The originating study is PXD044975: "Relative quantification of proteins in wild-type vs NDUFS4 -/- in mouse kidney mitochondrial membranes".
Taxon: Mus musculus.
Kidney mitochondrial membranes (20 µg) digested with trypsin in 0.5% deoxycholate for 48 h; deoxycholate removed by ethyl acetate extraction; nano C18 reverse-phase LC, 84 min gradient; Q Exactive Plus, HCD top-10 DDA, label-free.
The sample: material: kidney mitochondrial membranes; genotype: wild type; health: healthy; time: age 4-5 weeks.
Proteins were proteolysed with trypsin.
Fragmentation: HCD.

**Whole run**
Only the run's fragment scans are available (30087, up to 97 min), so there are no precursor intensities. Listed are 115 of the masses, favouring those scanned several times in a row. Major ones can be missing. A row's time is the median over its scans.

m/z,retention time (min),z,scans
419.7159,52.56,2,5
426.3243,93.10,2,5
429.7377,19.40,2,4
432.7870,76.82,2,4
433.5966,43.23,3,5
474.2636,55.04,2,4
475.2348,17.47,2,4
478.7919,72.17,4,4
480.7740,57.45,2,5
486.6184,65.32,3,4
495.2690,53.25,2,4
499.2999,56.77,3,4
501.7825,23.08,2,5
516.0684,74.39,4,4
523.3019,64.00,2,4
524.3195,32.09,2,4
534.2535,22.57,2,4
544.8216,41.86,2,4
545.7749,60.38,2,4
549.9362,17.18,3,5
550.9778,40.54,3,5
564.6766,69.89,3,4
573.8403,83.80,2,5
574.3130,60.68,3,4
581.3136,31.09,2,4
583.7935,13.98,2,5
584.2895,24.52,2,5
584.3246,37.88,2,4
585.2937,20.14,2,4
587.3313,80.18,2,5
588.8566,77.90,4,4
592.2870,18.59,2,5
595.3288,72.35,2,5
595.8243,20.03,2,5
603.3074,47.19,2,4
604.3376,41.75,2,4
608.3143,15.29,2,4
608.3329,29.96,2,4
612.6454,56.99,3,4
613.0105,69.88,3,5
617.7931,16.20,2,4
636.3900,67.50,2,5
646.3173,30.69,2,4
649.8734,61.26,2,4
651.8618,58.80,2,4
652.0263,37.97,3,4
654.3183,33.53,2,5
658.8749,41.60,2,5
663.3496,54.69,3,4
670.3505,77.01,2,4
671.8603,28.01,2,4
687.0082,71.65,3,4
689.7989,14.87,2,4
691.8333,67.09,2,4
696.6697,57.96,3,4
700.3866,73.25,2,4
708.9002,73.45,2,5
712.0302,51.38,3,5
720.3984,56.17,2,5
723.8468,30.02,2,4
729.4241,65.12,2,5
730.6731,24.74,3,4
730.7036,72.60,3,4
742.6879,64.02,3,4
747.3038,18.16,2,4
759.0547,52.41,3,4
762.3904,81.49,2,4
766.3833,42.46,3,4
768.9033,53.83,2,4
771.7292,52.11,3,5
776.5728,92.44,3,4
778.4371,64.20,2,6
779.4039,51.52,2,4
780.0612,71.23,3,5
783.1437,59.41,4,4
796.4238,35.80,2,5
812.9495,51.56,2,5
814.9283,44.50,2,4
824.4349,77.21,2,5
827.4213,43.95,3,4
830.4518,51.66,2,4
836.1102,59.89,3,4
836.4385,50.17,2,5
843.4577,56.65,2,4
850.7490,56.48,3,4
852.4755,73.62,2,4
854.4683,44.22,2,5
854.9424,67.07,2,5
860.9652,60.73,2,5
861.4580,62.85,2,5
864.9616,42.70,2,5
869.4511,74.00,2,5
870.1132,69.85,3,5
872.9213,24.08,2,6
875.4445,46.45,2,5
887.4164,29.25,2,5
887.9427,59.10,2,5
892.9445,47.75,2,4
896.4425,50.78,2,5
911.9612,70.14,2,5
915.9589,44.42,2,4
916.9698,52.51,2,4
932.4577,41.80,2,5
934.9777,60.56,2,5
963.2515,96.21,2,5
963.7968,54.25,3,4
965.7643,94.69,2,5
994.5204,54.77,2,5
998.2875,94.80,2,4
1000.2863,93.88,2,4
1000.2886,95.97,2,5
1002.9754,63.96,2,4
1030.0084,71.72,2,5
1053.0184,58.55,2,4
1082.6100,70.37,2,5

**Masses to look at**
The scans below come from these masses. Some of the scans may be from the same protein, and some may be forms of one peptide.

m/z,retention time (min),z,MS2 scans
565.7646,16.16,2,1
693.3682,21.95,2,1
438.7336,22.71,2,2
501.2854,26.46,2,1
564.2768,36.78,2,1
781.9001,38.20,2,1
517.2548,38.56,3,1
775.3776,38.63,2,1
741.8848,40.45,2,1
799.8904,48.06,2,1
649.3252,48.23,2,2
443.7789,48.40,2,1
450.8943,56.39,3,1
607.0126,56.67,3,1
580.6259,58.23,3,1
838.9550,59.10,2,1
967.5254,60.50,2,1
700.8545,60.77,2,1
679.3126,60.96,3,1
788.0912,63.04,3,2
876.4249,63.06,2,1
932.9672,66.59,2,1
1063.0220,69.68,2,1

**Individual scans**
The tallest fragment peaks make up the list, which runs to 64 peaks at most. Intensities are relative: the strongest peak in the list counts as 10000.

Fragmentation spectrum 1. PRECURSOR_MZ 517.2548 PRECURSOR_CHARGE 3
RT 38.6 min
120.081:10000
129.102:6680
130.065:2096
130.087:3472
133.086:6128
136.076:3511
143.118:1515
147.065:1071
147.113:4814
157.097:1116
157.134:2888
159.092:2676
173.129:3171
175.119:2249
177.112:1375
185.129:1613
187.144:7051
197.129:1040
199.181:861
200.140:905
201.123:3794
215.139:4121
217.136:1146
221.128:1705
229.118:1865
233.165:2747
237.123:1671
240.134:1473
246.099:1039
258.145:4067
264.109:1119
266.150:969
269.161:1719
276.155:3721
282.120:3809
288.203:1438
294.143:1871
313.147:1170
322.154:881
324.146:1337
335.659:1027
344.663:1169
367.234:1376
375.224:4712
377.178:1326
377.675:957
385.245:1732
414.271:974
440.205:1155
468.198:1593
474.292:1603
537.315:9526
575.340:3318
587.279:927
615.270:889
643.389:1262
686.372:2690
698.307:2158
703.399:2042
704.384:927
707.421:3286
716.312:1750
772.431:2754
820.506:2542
Marked peaks: 120.081: immonium F, 129.102: y1-H2O, 130.087: y1-NH3, 147.113: y1, 159.092: immonium W, 258.145: y2-H2O, 264.109: b3-H2O, 276.155: y2, 282.120: b3, 375.224: y3, 440.205: a4, 468.198: b4, 474.292: y4, 575.340: y5, 615.270: b5, 686.372: y6-NH3, 698.307: b6-H2O, 703.399: y6, 716.312: b6
First choice: GSHWFTMQTVVEK (confident)
From: UDP-glucuronosyltransferase 1A7 (Ugt1a7, Q6ZQM8)

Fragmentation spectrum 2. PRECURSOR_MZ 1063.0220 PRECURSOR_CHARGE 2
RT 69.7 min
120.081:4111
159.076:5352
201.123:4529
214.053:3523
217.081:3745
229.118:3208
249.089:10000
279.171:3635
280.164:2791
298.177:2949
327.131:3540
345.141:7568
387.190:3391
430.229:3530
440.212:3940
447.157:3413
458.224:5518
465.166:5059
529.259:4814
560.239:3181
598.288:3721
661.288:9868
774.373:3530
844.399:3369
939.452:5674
Marked peaks: 120.081: immonium F, 159.076: b2, 201.123: int VT, 217.081: int SE, 229.118: int DI, 249.089: int TM[Oxidation], 279.171: y2, 280.164: int TPV-H2O, 298.177: int TPV, 327.131: b4-H2O, 345.141: b4, 387.190: int DIAS, 430.229: a5, 440.212: b5-H2O, 458.224: b5, 465.166: int TM[Oxidation]TD, 529.259: b6, 598.288: b7-H2O, 661.288: int PVTM[Oxidation]TD, 844.399: b9, 939.452: y8
First choice: SAADIASEVLQTPVTM[Oxidation]TDLF (probable)
From: UDP-glucuronosyltransferase 1A7 (Ugt1a7, Q6ZQM8)

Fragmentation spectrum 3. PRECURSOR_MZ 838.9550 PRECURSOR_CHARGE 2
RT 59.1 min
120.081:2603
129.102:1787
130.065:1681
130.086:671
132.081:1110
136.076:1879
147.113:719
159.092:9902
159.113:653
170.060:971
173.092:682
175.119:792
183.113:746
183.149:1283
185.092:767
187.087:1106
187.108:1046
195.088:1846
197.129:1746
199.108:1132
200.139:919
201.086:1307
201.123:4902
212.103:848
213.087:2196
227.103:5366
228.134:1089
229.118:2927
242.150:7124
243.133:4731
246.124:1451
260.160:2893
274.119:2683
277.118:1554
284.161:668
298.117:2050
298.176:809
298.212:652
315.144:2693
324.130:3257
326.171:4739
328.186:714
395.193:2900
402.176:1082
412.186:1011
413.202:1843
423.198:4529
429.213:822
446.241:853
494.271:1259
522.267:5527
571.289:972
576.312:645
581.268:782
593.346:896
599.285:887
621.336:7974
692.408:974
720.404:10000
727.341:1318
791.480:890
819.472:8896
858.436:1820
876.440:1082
Marked peaks: 159.092: immonium W, 159.113: int VS-CO, 187.108: int VS, 195.088: b2, 197.129: int VP, 199.108: int PE-CO, 201.123: int EV-CO, 227.103: int PE, 229.118: int EV, 242.150: y2-H2O, 243.133: y2-NH3, 246.124: int SW-CO, 260.160: y2, 274.119: int SW, 298.212: int VVV, 315.144: int WQ, 324.130: b3, 326.171: int VPE, 328.186: int EVV, 402.176: int SWQ, 413.202: int PEVS, 423.198: b4, 429.213: y3-NH3, 446.241: y3, 494.271: a5, 522.267: b5, 599.285: int PEVSW, 621.336: b6, 692.408: a7, 720.404: b7, 727.341: int PEVSWQ, 791.480: a8, 819.472: b8, 858.436: y7
First choice: GHEVVVVVPEVSWQL (confident)
From: UDP-glucuronosyltransferase 1A7 (Ugt1a7, Q6ZQM8)

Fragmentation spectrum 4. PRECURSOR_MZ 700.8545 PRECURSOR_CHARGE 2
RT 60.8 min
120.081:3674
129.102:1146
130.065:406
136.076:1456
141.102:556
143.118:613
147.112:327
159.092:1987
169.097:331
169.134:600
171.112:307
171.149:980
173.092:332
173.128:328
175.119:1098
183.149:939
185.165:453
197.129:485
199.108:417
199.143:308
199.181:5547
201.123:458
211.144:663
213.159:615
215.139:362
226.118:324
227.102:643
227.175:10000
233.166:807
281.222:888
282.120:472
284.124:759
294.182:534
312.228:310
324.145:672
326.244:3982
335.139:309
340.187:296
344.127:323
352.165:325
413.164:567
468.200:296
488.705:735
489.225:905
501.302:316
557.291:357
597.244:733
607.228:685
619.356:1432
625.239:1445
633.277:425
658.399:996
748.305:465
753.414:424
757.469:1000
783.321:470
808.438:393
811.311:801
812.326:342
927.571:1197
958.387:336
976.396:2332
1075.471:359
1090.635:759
Marked peaks: 120.081: immonium F, 159.092: immonium W, 169.134: int VP-CO, 171.149: int VV-CO, 185.165: int LV-CO, 197.129: int VP, 199.143: int VV, 199.181: a2, 213.159: int LV, 227.175: b2, 282.120: int GSH, 312.228: int LVV, 324.145: int HW, 326.244: b3, 344.127: int PMD, 352.165: y2, 468.200: int GSHW, 488.705: y8 2+, 489.225: y3, 625.239: int PMDGSH, 633.277: y5, 748.305: y6, 958.387: y8-H2O, 976.396: y8, 1075.471: y9
First choice: LLVVPMDGSHWF (confident)
From: UDP-glucuronosyltransferase 1A7 (Ugt1a7, Q6ZQM8) (or a close relative)

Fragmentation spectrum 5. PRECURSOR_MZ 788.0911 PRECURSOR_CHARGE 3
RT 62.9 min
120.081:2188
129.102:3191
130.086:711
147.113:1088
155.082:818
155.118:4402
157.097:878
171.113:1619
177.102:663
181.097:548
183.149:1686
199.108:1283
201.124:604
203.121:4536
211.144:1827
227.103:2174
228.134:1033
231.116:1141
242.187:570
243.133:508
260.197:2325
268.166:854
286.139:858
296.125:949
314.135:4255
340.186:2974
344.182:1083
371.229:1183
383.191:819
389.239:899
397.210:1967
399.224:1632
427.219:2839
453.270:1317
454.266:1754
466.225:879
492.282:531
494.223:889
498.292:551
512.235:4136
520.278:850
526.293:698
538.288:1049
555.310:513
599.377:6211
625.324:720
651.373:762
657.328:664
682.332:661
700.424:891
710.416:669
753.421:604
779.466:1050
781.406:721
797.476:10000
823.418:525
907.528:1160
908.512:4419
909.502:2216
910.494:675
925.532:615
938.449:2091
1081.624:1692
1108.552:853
Marked peaks: 129.102: y1-H2O, 130.086: y1-NH3, 147.113: y1, 203.121: a2, 231.116: b2, 242.187: y2-H2O, 260.197: y2, 268.166: int LPG, 286.139: int DLG, 296.125: int PTD-H2O, 314.135: int PTD, 340.186: int PLE, 371.229: y3-H2O, 383.191: int DLPG, 389.239: y3, 397.210: int PGLE, 427.219: int PTDL, 453.270: int PLEL, 454.266: y8-H2O 2+, 512.235: int PGLED, 538.288: int PTPLE, 599.377: y5, 651.373: int PTPLEL, 657.328: b6, 700.424: y6, 779.466: y7-H2O, 797.476: y7, 907.528: y8-H2O, 908.512: y8-NH3, 925.532: y8, 1081.624: y10
First choice: VMPTDLPGLEDLGVQPTPLELK (probable)
From: NADH dehydrogenase [ubiquinone] 1 alpha subcomplex subunit 9, mitochondrial (Ndufa9, Q9DC69)

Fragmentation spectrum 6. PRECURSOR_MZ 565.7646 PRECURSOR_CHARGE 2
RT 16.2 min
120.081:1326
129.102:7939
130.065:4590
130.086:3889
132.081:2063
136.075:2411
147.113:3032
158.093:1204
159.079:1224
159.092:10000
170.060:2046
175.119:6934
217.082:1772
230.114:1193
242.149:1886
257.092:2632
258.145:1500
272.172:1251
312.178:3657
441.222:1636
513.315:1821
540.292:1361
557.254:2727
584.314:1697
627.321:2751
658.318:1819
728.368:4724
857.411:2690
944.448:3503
Marked peaks: 158.093: y1-NH3, 159.092: immonium W, 175.119: y1, 217.082: int SE, 312.178: y2, 441.222: y3, 540.292: y4, 557.254: precursor-NH3 2+, 627.321: y5, 728.368: y6, 857.411: y7, 944.448: y8
First choice: WSETSVEHR (confident)
From: Transmembrane 9 superfamily member 1 (Tm9sf1, Q9DBU0)

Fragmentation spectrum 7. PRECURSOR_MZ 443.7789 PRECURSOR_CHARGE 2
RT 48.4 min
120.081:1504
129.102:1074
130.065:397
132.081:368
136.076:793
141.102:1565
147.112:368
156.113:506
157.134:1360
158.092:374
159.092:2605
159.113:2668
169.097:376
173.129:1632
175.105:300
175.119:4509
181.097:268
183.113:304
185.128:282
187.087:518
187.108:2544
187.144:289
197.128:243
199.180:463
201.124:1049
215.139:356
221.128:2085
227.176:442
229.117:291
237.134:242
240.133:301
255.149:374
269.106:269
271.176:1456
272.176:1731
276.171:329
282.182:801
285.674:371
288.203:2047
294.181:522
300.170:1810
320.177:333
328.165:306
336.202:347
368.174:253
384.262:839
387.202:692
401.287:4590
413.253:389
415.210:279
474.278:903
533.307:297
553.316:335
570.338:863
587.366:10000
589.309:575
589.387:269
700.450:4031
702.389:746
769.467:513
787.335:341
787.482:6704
Marked peaks: 158.092: y1-NH3, 159.092: immonium W, 159.113: a2, 169.097: b2-H2O, 173.129: int SI-CO, 175.119: y1, 183.113: int SI-H2O, 187.108: b2, 199.180: int LL-CO, 201.124: int SI, 227.176: int LL, 271.176: y2-NH3, 272.176: int IW-CO, 282.182: b3-H2O, 285.674: y4-NH3 2+, 288.203: y2, 300.170: int IW, 384.262: y3-NH3, 387.202: int SIW, 401.287: y3, 413.253: int IWL, 570.338: y4-NH3, 587.366: y4, 700.450: y5, 769.467: y6-H2O, 787.482: y6
First choice: VSIWLLR (confident)
From: UDP-glucuronosyltransferase 1A7 (Ugt1a7, Q6ZQM8) (or a close relative)

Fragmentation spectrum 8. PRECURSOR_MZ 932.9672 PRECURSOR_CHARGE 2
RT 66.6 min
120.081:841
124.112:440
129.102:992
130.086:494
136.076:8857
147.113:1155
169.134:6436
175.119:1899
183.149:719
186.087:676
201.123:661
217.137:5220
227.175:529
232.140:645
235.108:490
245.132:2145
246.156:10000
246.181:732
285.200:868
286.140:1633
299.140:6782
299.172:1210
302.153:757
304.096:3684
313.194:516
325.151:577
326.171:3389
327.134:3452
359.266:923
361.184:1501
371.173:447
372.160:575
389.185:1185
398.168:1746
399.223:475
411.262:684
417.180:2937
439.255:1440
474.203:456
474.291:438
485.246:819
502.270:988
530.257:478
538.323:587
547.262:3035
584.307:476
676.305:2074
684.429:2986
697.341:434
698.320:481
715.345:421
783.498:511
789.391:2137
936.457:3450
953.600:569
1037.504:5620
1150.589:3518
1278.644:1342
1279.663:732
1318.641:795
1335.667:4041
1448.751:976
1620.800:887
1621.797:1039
Marked peaks: 120.081: immonium F, 175.119: y1, 186.087: int GQ, 217.137: a2, 245.132: b2, 246.156: y2, 286.140: int GDL, 299.172: int LGQ, 302.153: b3, 304.096: int MGD, 361.184: y3, 389.185: a4, 417.180: b4, 547.262: y4, 676.305: y5, 698.320: b7-NH3, 715.345: b7, 789.391: y6, 936.457: y7, 1037.504: y8, 1150.589: y9, 1278.644: y10, 1318.641: y11-NH3, 1335.667: y11, 1448.751: y12, 1620.800: y14, 1621.797: y14 isotope
First choice: LMGDLGQLTFLEWDAR (confident)
From: NADH dehydrogenase [ubiquinone] 1 alpha subcomplex subunit 9, mitochondrial (Ndufa9, Q9DC69)

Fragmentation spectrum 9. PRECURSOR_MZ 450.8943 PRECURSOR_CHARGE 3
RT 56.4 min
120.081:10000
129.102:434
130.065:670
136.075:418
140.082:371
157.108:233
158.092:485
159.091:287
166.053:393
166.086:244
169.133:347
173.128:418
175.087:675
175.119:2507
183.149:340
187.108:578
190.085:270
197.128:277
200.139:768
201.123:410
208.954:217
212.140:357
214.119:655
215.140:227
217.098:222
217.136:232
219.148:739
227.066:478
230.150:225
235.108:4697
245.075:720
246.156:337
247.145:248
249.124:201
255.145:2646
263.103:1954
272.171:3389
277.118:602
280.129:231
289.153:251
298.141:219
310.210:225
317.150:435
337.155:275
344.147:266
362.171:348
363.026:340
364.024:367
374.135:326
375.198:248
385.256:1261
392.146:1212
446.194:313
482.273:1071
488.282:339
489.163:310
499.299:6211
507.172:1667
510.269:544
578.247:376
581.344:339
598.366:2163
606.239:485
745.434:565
Marked peaks: 120.081: immonium F, 157.108: y1-H2O, 158.092: y1-NH3, 175.119: y1, 214.119: int VN, 219.148: int VF-CO, 227.066: int ED-H2O, 235.108: a2, 245.075: int ED, 247.145: int VF, 249.124: int FE-CO, 255.145: y2-NH3, 263.103: b2, 272.171: y2, 277.118: int FE, 344.147: int EDV, 362.171: int DVF, 374.135: b3-H2O, 385.256: y3, 392.146: b3, 482.273: y4-NH3, 489.163: b4-H2O, 499.299: y4, 507.172: b4, 578.247: a5, 581.344: y5-NH3, 598.366: y5, 606.239: b5, 745.434: y6
First choice: DFEDVFVNIPR (confident)
From: NADH dehydrogenase [ubiquinone] 1 alpha subcomplex subunit 9, mitochondrial (Ndufa9, Q9DC69)

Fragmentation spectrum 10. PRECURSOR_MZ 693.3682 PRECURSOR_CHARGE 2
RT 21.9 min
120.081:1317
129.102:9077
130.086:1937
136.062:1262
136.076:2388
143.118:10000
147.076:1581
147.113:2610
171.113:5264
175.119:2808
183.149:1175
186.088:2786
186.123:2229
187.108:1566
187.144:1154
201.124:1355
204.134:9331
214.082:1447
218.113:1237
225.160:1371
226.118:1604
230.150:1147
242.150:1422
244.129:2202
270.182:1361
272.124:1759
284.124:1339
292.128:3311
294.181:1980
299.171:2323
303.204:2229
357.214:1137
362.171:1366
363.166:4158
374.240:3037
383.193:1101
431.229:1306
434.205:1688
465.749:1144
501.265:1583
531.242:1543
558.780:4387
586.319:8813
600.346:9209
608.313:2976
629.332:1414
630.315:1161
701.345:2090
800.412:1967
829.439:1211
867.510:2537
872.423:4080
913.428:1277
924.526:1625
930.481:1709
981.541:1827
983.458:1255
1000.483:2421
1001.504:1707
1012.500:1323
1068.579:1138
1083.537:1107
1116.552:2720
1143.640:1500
Marked peaks: 129.102: y1-H2O, 130.086: y1-NH3, 143.118: a2, 147.113: y1, 171.113: b2, 186.123: y2-H2O, 187.108: y2-NH3, 204.134: y2, 230.150: int TK, 244.129: int KD, 270.182: b3, 284.124: int PDA, 303.204: y3, 357.214: y4-NH3, 374.240: y4, 383.193: int PDAV, 465.749: y9 2+, 501.265: y10 2+, 558.780: y11 2+, 586.319: y6, 608.313: y12 2+, 701.345: y7, 800.412: b8, 829.439: y8, 930.481: y9, 1012.500: b10, 1083.537: b11, 1116.552: y11
First choice: GIVN[Deamidated]ATKDPDAVGK (confident)
From: NADH dehydrogenase [ubiquinone] 1 alpha subcomplex subunit 9, mitochondrial (Ndufa9, Q9DC69)

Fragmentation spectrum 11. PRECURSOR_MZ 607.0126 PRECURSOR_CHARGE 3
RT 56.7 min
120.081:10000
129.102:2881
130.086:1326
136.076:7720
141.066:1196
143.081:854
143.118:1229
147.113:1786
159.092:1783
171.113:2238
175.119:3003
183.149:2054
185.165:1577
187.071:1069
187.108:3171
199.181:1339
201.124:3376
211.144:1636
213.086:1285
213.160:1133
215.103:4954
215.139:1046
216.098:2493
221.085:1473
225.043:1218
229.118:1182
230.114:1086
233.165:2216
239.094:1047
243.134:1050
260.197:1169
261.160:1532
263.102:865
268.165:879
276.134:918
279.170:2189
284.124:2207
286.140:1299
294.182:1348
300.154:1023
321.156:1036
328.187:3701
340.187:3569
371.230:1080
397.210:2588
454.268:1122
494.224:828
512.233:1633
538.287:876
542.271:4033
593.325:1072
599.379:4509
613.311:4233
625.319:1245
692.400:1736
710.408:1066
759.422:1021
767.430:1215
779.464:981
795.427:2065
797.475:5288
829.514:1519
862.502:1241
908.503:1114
Against scan 5, the neutral mass is about 543.24 Da lighter. Recurring here: that scan's y1, y2, y5 and y7.
Marked peaks: 129.102: y1-H2O, 130.086: y1-NH3, 147.113: y1, 183.149: a2, 211.144: b2, 260.197: y2, 268.165: b3, 286.140: int DLG, 300.154: int GLE, 340.187: int PLE, 371.230: y3-H2O, 397.210: int PGLE, 454.268: y8-H2O 2+, 512.233: int PGLED, 538.287: int PTPLE, 599.379: y5, 625.319: b6, 767.430: y14-H2O 2+, 779.464: y7-H2O, 795.427: b8, 797.475: y7, 908.503: y8-NH3
First choice: LPGLEDLGVQPTPLELK (confident)
From: NADH dehydrogenase [ubiquinone] 1 alpha subcomplex subunit 9, mitochondrial (Ndufa9, Q9DC69)

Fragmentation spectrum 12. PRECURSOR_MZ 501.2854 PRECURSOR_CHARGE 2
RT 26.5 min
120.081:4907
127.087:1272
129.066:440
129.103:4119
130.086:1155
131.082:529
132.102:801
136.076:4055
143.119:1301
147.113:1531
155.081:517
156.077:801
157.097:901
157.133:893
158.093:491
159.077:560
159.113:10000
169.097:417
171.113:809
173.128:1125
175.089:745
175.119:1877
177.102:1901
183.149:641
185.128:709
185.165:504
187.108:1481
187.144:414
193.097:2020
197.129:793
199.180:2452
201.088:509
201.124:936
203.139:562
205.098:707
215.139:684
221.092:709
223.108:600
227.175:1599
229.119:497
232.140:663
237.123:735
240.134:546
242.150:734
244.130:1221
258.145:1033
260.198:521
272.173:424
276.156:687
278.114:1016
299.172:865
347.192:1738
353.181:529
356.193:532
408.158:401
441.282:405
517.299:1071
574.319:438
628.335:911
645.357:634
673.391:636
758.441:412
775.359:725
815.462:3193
Marked peaks: 129.103: y1-H2O, 130.086: y1-NH3, 147.113: y1, 159.113: a2, 169.097: b2-H2O, 187.108: b2, 242.150: int GIA, 244.130: b3, 258.145: y2-H2O, 276.156: y2, 299.172: int GLQ, 347.192: y3, 356.193: int GLQG, 517.299: y5, 628.335: y6-NH3, 645.357: y6, 758.441: y7, 815.462: y8
First choice: SVGLQGIAEK (confident)
From: Presequence protease, mitochondrial (Pitrm1, Q8K411)

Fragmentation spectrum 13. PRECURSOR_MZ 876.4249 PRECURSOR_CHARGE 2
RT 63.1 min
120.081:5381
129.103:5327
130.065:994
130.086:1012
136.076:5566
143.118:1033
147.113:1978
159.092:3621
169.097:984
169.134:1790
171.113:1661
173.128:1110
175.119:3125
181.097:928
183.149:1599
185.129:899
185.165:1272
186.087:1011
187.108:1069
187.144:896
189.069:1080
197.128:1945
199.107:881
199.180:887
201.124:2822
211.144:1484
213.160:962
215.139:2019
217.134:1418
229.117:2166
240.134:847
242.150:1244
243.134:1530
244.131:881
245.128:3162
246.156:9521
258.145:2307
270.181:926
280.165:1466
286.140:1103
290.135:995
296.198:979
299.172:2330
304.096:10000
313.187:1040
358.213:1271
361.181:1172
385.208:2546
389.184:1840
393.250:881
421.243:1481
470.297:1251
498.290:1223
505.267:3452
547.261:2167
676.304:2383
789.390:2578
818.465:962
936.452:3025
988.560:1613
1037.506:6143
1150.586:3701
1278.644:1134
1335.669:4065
Relative to scan 8, this peptide measures about 113.08 Da lighter. The peaks in common include that scan's y4, y5, y6, y7, y8, y9, y10 and y11. Shifted by that mass: that scan's b3 to 189.069 (b2 here), b4 to 304.096 (b3 here).
Marked peaks: 120.081: immonium F, 143.118: int LG-CO, 159.092: immonium W, 171.113: int LG, 175.119: y1, 186.087: int GQ, 187.144: int LT-CO, 189.069: b2, 197.128: int LT-H2O, 201.124: int DL-CO, 215.139: int LT, 229.117: int DL, 242.150: int QL, 243.134: int LE, 246.156: y2, 286.140: int GDL, 299.172: int LGQ, 304.096: b3, 361.181: y3, 547.261: y4, 676.304: y5, 789.390: y6, 936.452: y7, 1037.506: y8, 1150.586: y9, 1278.644: y10, 1335.669: y11
First choice: MGDLGQLTFLEWDAR (confident)
From: NADH dehydrogenase [ubiquinone] 1 alpha subcomplex subunit 9, mitochondrial (Ndufa9, Q9DC69)

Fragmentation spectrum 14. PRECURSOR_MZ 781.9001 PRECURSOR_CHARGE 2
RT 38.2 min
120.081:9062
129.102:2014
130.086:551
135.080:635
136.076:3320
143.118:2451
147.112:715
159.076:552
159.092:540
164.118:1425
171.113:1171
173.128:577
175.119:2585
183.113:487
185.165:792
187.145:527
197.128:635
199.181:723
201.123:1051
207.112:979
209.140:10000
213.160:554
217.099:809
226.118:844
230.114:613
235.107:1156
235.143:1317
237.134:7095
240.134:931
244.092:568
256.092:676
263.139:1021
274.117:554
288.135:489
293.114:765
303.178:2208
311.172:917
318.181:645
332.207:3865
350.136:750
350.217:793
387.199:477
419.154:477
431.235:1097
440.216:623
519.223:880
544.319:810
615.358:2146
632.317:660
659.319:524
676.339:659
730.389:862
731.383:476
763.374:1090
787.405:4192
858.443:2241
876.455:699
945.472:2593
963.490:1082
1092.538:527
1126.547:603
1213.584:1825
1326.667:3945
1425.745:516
Marked peaks: 120.081: immonium F, 136.076: immonium Y, 173.128: int IS-CO, 175.119: y1, 183.113: int IS-H2O, 185.165: int VI-CO, 201.123: int IS, 209.140: a2, 213.160: int VI, 237.134: b2, 303.178: y2, 332.207: b3-H2O, 350.217: b3, 659.319: y5-NH3, 676.339: y5, 763.374: y6, 858.443: y7-H2O, 876.455: y7, 945.472: y8-H2O, 963.490: y8, 1126.547: y9, 1213.584: y10, 1326.667: y11, 1425.745: y12
First choice: HVISYSLSPFEQR (confident)
From: Cytochrome b-c1 complex subunit 8 (Uqcrq, Q9CQ69)

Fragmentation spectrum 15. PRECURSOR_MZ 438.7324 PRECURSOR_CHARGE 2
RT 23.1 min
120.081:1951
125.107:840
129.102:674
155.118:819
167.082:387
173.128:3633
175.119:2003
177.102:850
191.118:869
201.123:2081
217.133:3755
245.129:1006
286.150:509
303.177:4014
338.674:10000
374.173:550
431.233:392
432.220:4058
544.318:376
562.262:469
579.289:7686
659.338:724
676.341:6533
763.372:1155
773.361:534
Relative to scan 14, the neutral mass is about 686.34 Da lighter. Recurring here: scan 14's y1, y2, y5 and y6.
Marked peaks: 120.081: immonium F, 173.128: a2, 175.119: y1, 201.123: b2, 217.133: int PF-CO, 245.129: int PF, 286.150: y2-NH3, 303.177: y2, 338.674: y5 2+, 374.173: int PFE, 432.220: y3, 562.262: y4-NH3, 579.289: y4, 676.341: y5, 763.372: y6
First choice: LSPFEQR (confident)
From: Cytochrome b-c1 complex subunit 8 (Uqcrq, Q9CQ69)

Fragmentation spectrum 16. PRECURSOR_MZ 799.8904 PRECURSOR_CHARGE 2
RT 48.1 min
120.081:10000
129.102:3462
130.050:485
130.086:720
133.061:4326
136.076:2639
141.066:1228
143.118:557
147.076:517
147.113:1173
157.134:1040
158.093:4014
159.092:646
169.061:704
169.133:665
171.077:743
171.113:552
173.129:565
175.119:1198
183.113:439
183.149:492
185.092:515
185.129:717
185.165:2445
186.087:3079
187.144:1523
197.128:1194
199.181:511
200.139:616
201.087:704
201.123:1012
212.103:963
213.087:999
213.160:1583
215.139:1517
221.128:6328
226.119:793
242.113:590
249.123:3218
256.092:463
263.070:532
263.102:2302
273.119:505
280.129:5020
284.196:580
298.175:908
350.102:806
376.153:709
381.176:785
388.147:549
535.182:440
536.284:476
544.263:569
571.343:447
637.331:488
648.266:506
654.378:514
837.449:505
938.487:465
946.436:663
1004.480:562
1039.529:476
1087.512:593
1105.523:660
Marked peaks: 120.081: immonium F, 133.061: y1, 158.093: a2, 169.061: b2-NH3, 186.087: b2, 187.144: int LT-CO, 197.128: int LT-H2O, 215.139: int LT, 221.128: int TF-CO, 249.123: int TF, 256.092: b3-NH3, 263.070: int DM[Oxidation], 263.102: y2-NH3, 273.119: b3, 280.129: y2, 350.102: int SDM[Oxidation], 376.153: int DM[Oxidation]I, 381.176: y3, 388.147: b4, 535.182: b5, 544.263: b10-H2O 2+, 648.266: b6, 1004.480: b9, 1087.512: b10-H2O, 1105.523: b10
First choice: NASDM[Oxidation]IDKLTLTFN (confident)
From: ATP synthase F(1) complex subunit gamma, mitochondrial (Atp5f1c, Q91VR2)

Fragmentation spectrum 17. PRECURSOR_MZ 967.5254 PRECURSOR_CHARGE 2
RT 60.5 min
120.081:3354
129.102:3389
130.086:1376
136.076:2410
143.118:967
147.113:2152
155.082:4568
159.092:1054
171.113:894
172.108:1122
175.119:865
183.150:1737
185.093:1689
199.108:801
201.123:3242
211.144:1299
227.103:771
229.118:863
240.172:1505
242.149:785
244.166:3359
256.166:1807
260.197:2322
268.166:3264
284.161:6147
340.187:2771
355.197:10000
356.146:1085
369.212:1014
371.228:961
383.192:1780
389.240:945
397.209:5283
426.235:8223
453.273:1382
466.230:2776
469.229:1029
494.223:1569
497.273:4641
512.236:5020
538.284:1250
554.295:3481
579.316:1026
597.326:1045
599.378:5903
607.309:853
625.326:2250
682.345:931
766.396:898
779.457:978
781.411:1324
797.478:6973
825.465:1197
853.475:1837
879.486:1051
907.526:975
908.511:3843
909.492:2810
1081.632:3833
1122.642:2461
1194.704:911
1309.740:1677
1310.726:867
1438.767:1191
Relative to scan 11, the neutral mass is about 115.02 Da heavier. Shared peaks include scan 11's y1, y2, y5 and y7. Moved by the same mass: that scan's b3 to 383.192 (b4 here).
Marked peaks: 129.102: y1-H2O, 130.086: y1-NH3, 147.113: y1, 201.123: a2, 229.118: b2, 260.197: y2, 268.166: int LPG, 340.187: int PLE, 355.197: a4, 371.228: y3-H2O, 383.192: b4, 389.240: y3, 397.209: int PGLE, 426.235: int VQPT, 453.273: int PLEL, 512.236: int PGLED, 538.284: int PTPLE, 597.326: a6, 599.378: y5, 607.309: b6-H2O, 625.326: b6, 779.457: y7-H2O, 797.478: y7, 853.475: y16 2+, 907.526: y8-H2O, 908.511: y8-NH3, 1081.632: y10, 1194.704: y11, 1309.740: y12, 1438.767: y13
First choice: DLPGLEDLGVQPTPLELK (confident)
From: NADH dehydrogenase [ubiquinone] 1 alpha subcomplex subunit 9, mitochondrial (Ndufa9, Q9DC69)

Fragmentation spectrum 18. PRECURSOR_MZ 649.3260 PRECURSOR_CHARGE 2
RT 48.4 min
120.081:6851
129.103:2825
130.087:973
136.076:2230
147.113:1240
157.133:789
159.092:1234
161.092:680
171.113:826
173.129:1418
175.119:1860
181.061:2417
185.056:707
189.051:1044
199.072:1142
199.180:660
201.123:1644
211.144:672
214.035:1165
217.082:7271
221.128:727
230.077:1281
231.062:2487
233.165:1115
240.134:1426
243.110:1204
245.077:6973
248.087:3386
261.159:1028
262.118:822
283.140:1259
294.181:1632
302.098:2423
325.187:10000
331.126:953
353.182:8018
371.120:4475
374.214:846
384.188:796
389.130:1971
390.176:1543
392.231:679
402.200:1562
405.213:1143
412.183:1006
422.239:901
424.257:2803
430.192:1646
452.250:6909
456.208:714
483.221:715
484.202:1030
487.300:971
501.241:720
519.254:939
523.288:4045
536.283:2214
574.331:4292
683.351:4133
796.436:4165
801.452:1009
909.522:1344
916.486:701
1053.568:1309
Marked peaks: 120.081: immonium F, 129.103: y1-H2O, 130.087: y1-NH3, 147.113: y1, 217.082: a2, 245.077: b2, 294.181: y2, 302.098: b3, 371.120: b4-H2O, 389.130: b4, 390.176: int FNQ, 405.213: y3-NH3, 422.239: y3, 484.202: b5-H2O, 519.254: y4-NH3, 536.283: y4, 683.351: y5, 796.436: y6, 909.522: y7, 1053.568: y9
First choice: DEGSIIFNQFK (confident)
From: ATP synthase F(1) complex subunit gamma, mitochondrial (Atp5f1c, Q91VR2)

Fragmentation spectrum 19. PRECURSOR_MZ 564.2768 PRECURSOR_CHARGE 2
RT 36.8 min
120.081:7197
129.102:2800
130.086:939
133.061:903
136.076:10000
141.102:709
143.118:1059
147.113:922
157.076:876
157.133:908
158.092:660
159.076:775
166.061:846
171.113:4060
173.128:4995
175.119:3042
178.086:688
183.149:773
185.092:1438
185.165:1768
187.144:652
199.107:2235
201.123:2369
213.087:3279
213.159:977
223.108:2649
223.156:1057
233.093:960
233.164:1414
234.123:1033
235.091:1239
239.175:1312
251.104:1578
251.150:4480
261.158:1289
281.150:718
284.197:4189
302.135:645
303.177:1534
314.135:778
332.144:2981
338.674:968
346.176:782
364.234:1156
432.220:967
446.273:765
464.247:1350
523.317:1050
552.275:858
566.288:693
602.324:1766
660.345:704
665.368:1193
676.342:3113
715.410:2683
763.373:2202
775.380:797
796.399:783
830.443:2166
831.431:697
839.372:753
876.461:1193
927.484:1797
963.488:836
Marked peaks: 223.156: a2, 235.091: y2, 251.150: b2, 314.135: y3-H2O, 332.144: y3, 364.234: b3, 566.288: b5, 665.368: b6, 796.399: b7
First choice: IHISDVMPTD (likely)
From: NADH dehydrogenase [ubiquinone] 1 alpha subcomplex subunit 9, mitochondrial (Ndufa9, Q9DC69), if the peptide is right

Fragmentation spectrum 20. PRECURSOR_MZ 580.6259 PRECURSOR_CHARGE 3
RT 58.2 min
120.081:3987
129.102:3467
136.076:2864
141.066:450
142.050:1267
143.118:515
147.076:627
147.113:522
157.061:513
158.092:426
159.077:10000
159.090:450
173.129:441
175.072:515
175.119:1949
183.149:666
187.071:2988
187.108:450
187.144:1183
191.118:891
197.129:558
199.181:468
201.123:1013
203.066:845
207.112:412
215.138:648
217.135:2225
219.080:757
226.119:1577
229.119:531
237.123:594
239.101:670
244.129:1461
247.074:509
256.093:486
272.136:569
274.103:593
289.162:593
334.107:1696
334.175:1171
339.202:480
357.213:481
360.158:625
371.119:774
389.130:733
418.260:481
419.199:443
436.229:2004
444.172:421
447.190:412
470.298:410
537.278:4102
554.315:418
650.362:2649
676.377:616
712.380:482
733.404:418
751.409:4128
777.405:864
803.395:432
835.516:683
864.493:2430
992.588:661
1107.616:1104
Marked peaks: 120.081: immonium F, 158.092: y1-NH3, 159.077: a2, 175.072: int SD-CO, 175.119: y1, 187.071: b2, 187.144: int LT-CO, 197.129: int LT-H2O, 201.123: int ID-CO, 203.066: int SD, 215.138: int LT, 219.080: int DM-CO, 229.119: int ID, 244.129: int DK, 247.074: int DM, 256.093: b3-H2O, 272.136: y2-NH3, 274.103: b3, 289.162: y2, 334.107: int SDM, 357.213: int IDK, 360.158: int DMI, 371.119: b4-H2O, 389.130: b4, 419.199: y3-NH3, 436.229: y3, 447.190: int SDMI, 470.298: int IDKL, 537.278: y4, 554.315: y9 2+, 650.362: y5, 676.377: y11 2+, 733.404: y6-H2O, 751.409: y6, 777.405: y13 2+, 864.493: y7, 992.588: y8, 1107.616: y9
First choice: N[Deamidated]ASDMIDKLTLTFNR (confident)
From: ATP synthase F(1) complex subunit gamma, mitochondrial (Atp5f1c, Q91VR2)

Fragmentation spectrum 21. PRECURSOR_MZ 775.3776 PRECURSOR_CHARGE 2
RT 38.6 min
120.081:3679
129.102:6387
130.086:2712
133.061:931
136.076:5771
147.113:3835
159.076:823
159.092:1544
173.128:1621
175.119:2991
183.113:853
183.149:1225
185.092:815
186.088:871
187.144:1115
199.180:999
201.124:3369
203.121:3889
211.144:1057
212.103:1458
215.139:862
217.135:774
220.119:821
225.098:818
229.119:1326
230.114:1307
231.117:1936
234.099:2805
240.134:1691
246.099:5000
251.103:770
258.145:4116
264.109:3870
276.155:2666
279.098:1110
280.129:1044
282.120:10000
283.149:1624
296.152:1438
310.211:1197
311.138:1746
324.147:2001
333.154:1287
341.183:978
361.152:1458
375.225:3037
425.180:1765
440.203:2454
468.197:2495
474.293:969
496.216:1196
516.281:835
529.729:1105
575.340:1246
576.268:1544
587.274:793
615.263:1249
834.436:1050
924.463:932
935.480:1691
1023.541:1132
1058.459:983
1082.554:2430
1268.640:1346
The same neutral mass as scan 1, at another charge and at about the same time. Recurring here: that scan's b3, b4, b5, y1, y2, y3, y4 and y5.
Marked peaks: 120.081: immonium F, 129.102: y1-H2O, 130.086: y1-NH3, 147.113: y1, 159.092: immonium W, 258.145: y2-H2O, 264.109: b3-H2O, 276.155: y2, 282.120: b3, 361.152: int TMQ, 375.225: y3, 440.203: a4, 468.197: b4, 474.293: y4, 529.729: b9-H2O 2+, 575.340: y5, 587.274: a5, 615.263: b5, 834.436: y7, 935.480: y8, 1058.459: b9-H2O, 1082.554: y9, 1268.640: y10
First choice: GSHWFTMQTVVEK (confident)
From: UDP-glucuronosyltransferase 1A7 (Ugt1a7, Q6ZQM8)

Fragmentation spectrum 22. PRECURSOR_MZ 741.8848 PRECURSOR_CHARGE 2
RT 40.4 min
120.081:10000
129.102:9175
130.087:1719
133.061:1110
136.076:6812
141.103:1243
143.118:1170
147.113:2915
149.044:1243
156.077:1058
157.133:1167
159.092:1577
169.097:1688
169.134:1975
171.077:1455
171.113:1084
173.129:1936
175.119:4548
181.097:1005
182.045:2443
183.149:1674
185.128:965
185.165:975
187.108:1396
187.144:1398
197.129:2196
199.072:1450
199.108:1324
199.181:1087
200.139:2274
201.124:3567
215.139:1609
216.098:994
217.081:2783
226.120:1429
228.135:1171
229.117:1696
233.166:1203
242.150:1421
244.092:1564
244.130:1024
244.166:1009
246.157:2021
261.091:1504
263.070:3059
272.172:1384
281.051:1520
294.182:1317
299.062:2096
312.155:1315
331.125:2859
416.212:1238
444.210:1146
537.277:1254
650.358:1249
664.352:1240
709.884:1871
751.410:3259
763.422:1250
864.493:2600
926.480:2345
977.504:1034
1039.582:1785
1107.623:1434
Relative to scan 20, the neutral mass is about 257.10 Da lighter. The peaks in common include that scan's y1, y4, y5, y6, y7 and y9.
Marked peaks: 120.081: immonium F, 175.119: y1, 199.072: b2-CH4SO, 263.070: b2, 312.155: b3-CH4SO, 537.277: y4, 650.358: y5, 709.884: precursor-CH4SO 2+, 751.410: y6, 864.493: y7, 1107.623: y9
First choice: DM[Oxidation]IDKLTLTFNR (confident)
From: ATP synthase F(1) complex subunit gamma, mitochondrial (Atp5f1c, Q91VR2)

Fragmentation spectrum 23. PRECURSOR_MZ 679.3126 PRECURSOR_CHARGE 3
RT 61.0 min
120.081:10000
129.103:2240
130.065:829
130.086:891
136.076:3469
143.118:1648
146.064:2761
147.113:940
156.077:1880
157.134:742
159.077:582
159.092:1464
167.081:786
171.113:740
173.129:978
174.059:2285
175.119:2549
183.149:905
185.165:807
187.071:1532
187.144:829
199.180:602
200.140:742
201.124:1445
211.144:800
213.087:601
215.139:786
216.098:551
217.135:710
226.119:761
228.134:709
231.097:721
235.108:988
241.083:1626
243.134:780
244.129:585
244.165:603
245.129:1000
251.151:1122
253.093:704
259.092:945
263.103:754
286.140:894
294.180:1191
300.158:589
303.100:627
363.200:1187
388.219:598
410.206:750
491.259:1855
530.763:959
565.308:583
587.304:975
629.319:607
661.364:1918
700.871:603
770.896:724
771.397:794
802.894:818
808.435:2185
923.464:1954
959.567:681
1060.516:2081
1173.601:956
Marked peaks: 120.081: immonium F, 143.118: int GI-CO, 146.064: a1, 159.077: int EG-CO, 171.113: int GI, 174.059: b1, 175.119: y1, 187.071: int EG, 200.140: int NI-CO, 216.098: int QS, 228.134: int NI, 231.097: int EE-CO, 235.108: int DF-CO, 241.083: int EE-H2O, 251.151: int LH, 253.093: int HD, 259.092: int EE, 263.103: int DF, 303.100: b2, 363.200: y3, 491.259: y4, 530.763: y9 2+, 587.304: y10 2+, 661.364: y6, 700.871: y12 2+, 770.896: y14-CH4SO 2+, 771.397: y14-CH4SO 2+ isotope, 802.894: y14 2+, 808.435: y7, 923.464: y8, 1060.516: y9, 1173.601: y10
First choice: [Acetyl]-MEEGM[Oxidation]NILHDFGIQSTR (confident)
From: Glucose-6-phosphatase catalytic subunit 1 (G6pc1, P35576)

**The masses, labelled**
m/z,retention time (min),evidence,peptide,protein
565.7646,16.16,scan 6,WSETSVEHR,Tm9sf1
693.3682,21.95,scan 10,GIVN[Deamidated]ATKDPDAVGK,Ndufa9
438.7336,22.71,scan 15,LSPFEQR,Uqcrq
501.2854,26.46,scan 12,SVGLQGIAEK,Pitrm1
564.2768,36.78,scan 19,IHISDVMPTD (uncertain),"Ndufa9, if the peptide is right"
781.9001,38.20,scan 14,HVISYSLSPFEQR,Uqcrq
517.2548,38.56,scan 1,GSHWFTMQTVVEK,Ugt1a7
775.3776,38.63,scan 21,GSHWFTMQTVVEK,Ugt1a7
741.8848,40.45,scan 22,DM[Oxidation]IDKLTLTFNR,Atp5f1c
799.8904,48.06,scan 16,NASDM[Oxidation]IDKLTLTFN,Atp5f1c
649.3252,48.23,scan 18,DEGSIIFNQFK,Atp5f1c
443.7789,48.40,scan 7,VSIWLLR,Ugt1a7 (or a close relative)
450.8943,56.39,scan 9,DFEDVFVNIPR,Ndufa9
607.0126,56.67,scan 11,LPGLEDLGVQPTPLELK,Ndufa9
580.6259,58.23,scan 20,N[Deamidated]ASDMIDKLTLTFNR,Atp5f1c
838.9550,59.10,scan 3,GHEVVVVVPEVSWQL,Ugt1a7
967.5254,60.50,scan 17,DLPGLEDLGVQPTPLELK,Ndufa9
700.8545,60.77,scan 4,LLVVPMDGSHWF,Ugt1a7 (or a close relative)
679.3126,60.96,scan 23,[Acetyl]-MEEGM[Oxidation]NILHDFGIQSTR,G6pc1
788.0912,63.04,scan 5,VMPTDLPGLEDLGVQPTPLELK,Ndufa9
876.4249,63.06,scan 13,MGDLGQLTFLEWDAR,Ndufa9
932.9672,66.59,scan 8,LMGDLGQLTFLEWDAR,Ndufa9
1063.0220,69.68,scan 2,SAADIASEVLQTPVTM[Oxidation]TDLF,Ugt1a7

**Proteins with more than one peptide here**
- Scans 1, 2, 3, 4, 7 and 21: 5 peptides of UDP-glucuronosyltransferase 1A7 (Ugt1a7, Q6ZQM8). These scans cover residues 28-47, 52-66, 227-246 and 249-255 of its 531 residues. 2 of the peptides could also come from a close relative.
- Scans 5, 8, 9, 10, 11, 13 and 17: 7 peptides of NADH dehydrogenase [ubiquinone] 1 alpha subcomplex subunit 9, mitochondrial (Ndufa9, Q9DC69). These scans cover residues 96-111, 140-150, 248-261 and 327-348 of its 377 residues. Scan 19 may belong here too.
- Scans 14 and 15: 2 peptides of Cytochrome b-c1 complex subunit 8 (Uqcrq, Q9CQ69). These scans cover residues 13-25 of its 82 residues.
- Scans 16, 18, 20 and 22: 4 peptides of ATP synthase F(1) complex subunit gamma, mitochondrial (Atp5f1c, Q91VR2). These scans cover residues 181-191 and 263-277 of its 298 residues.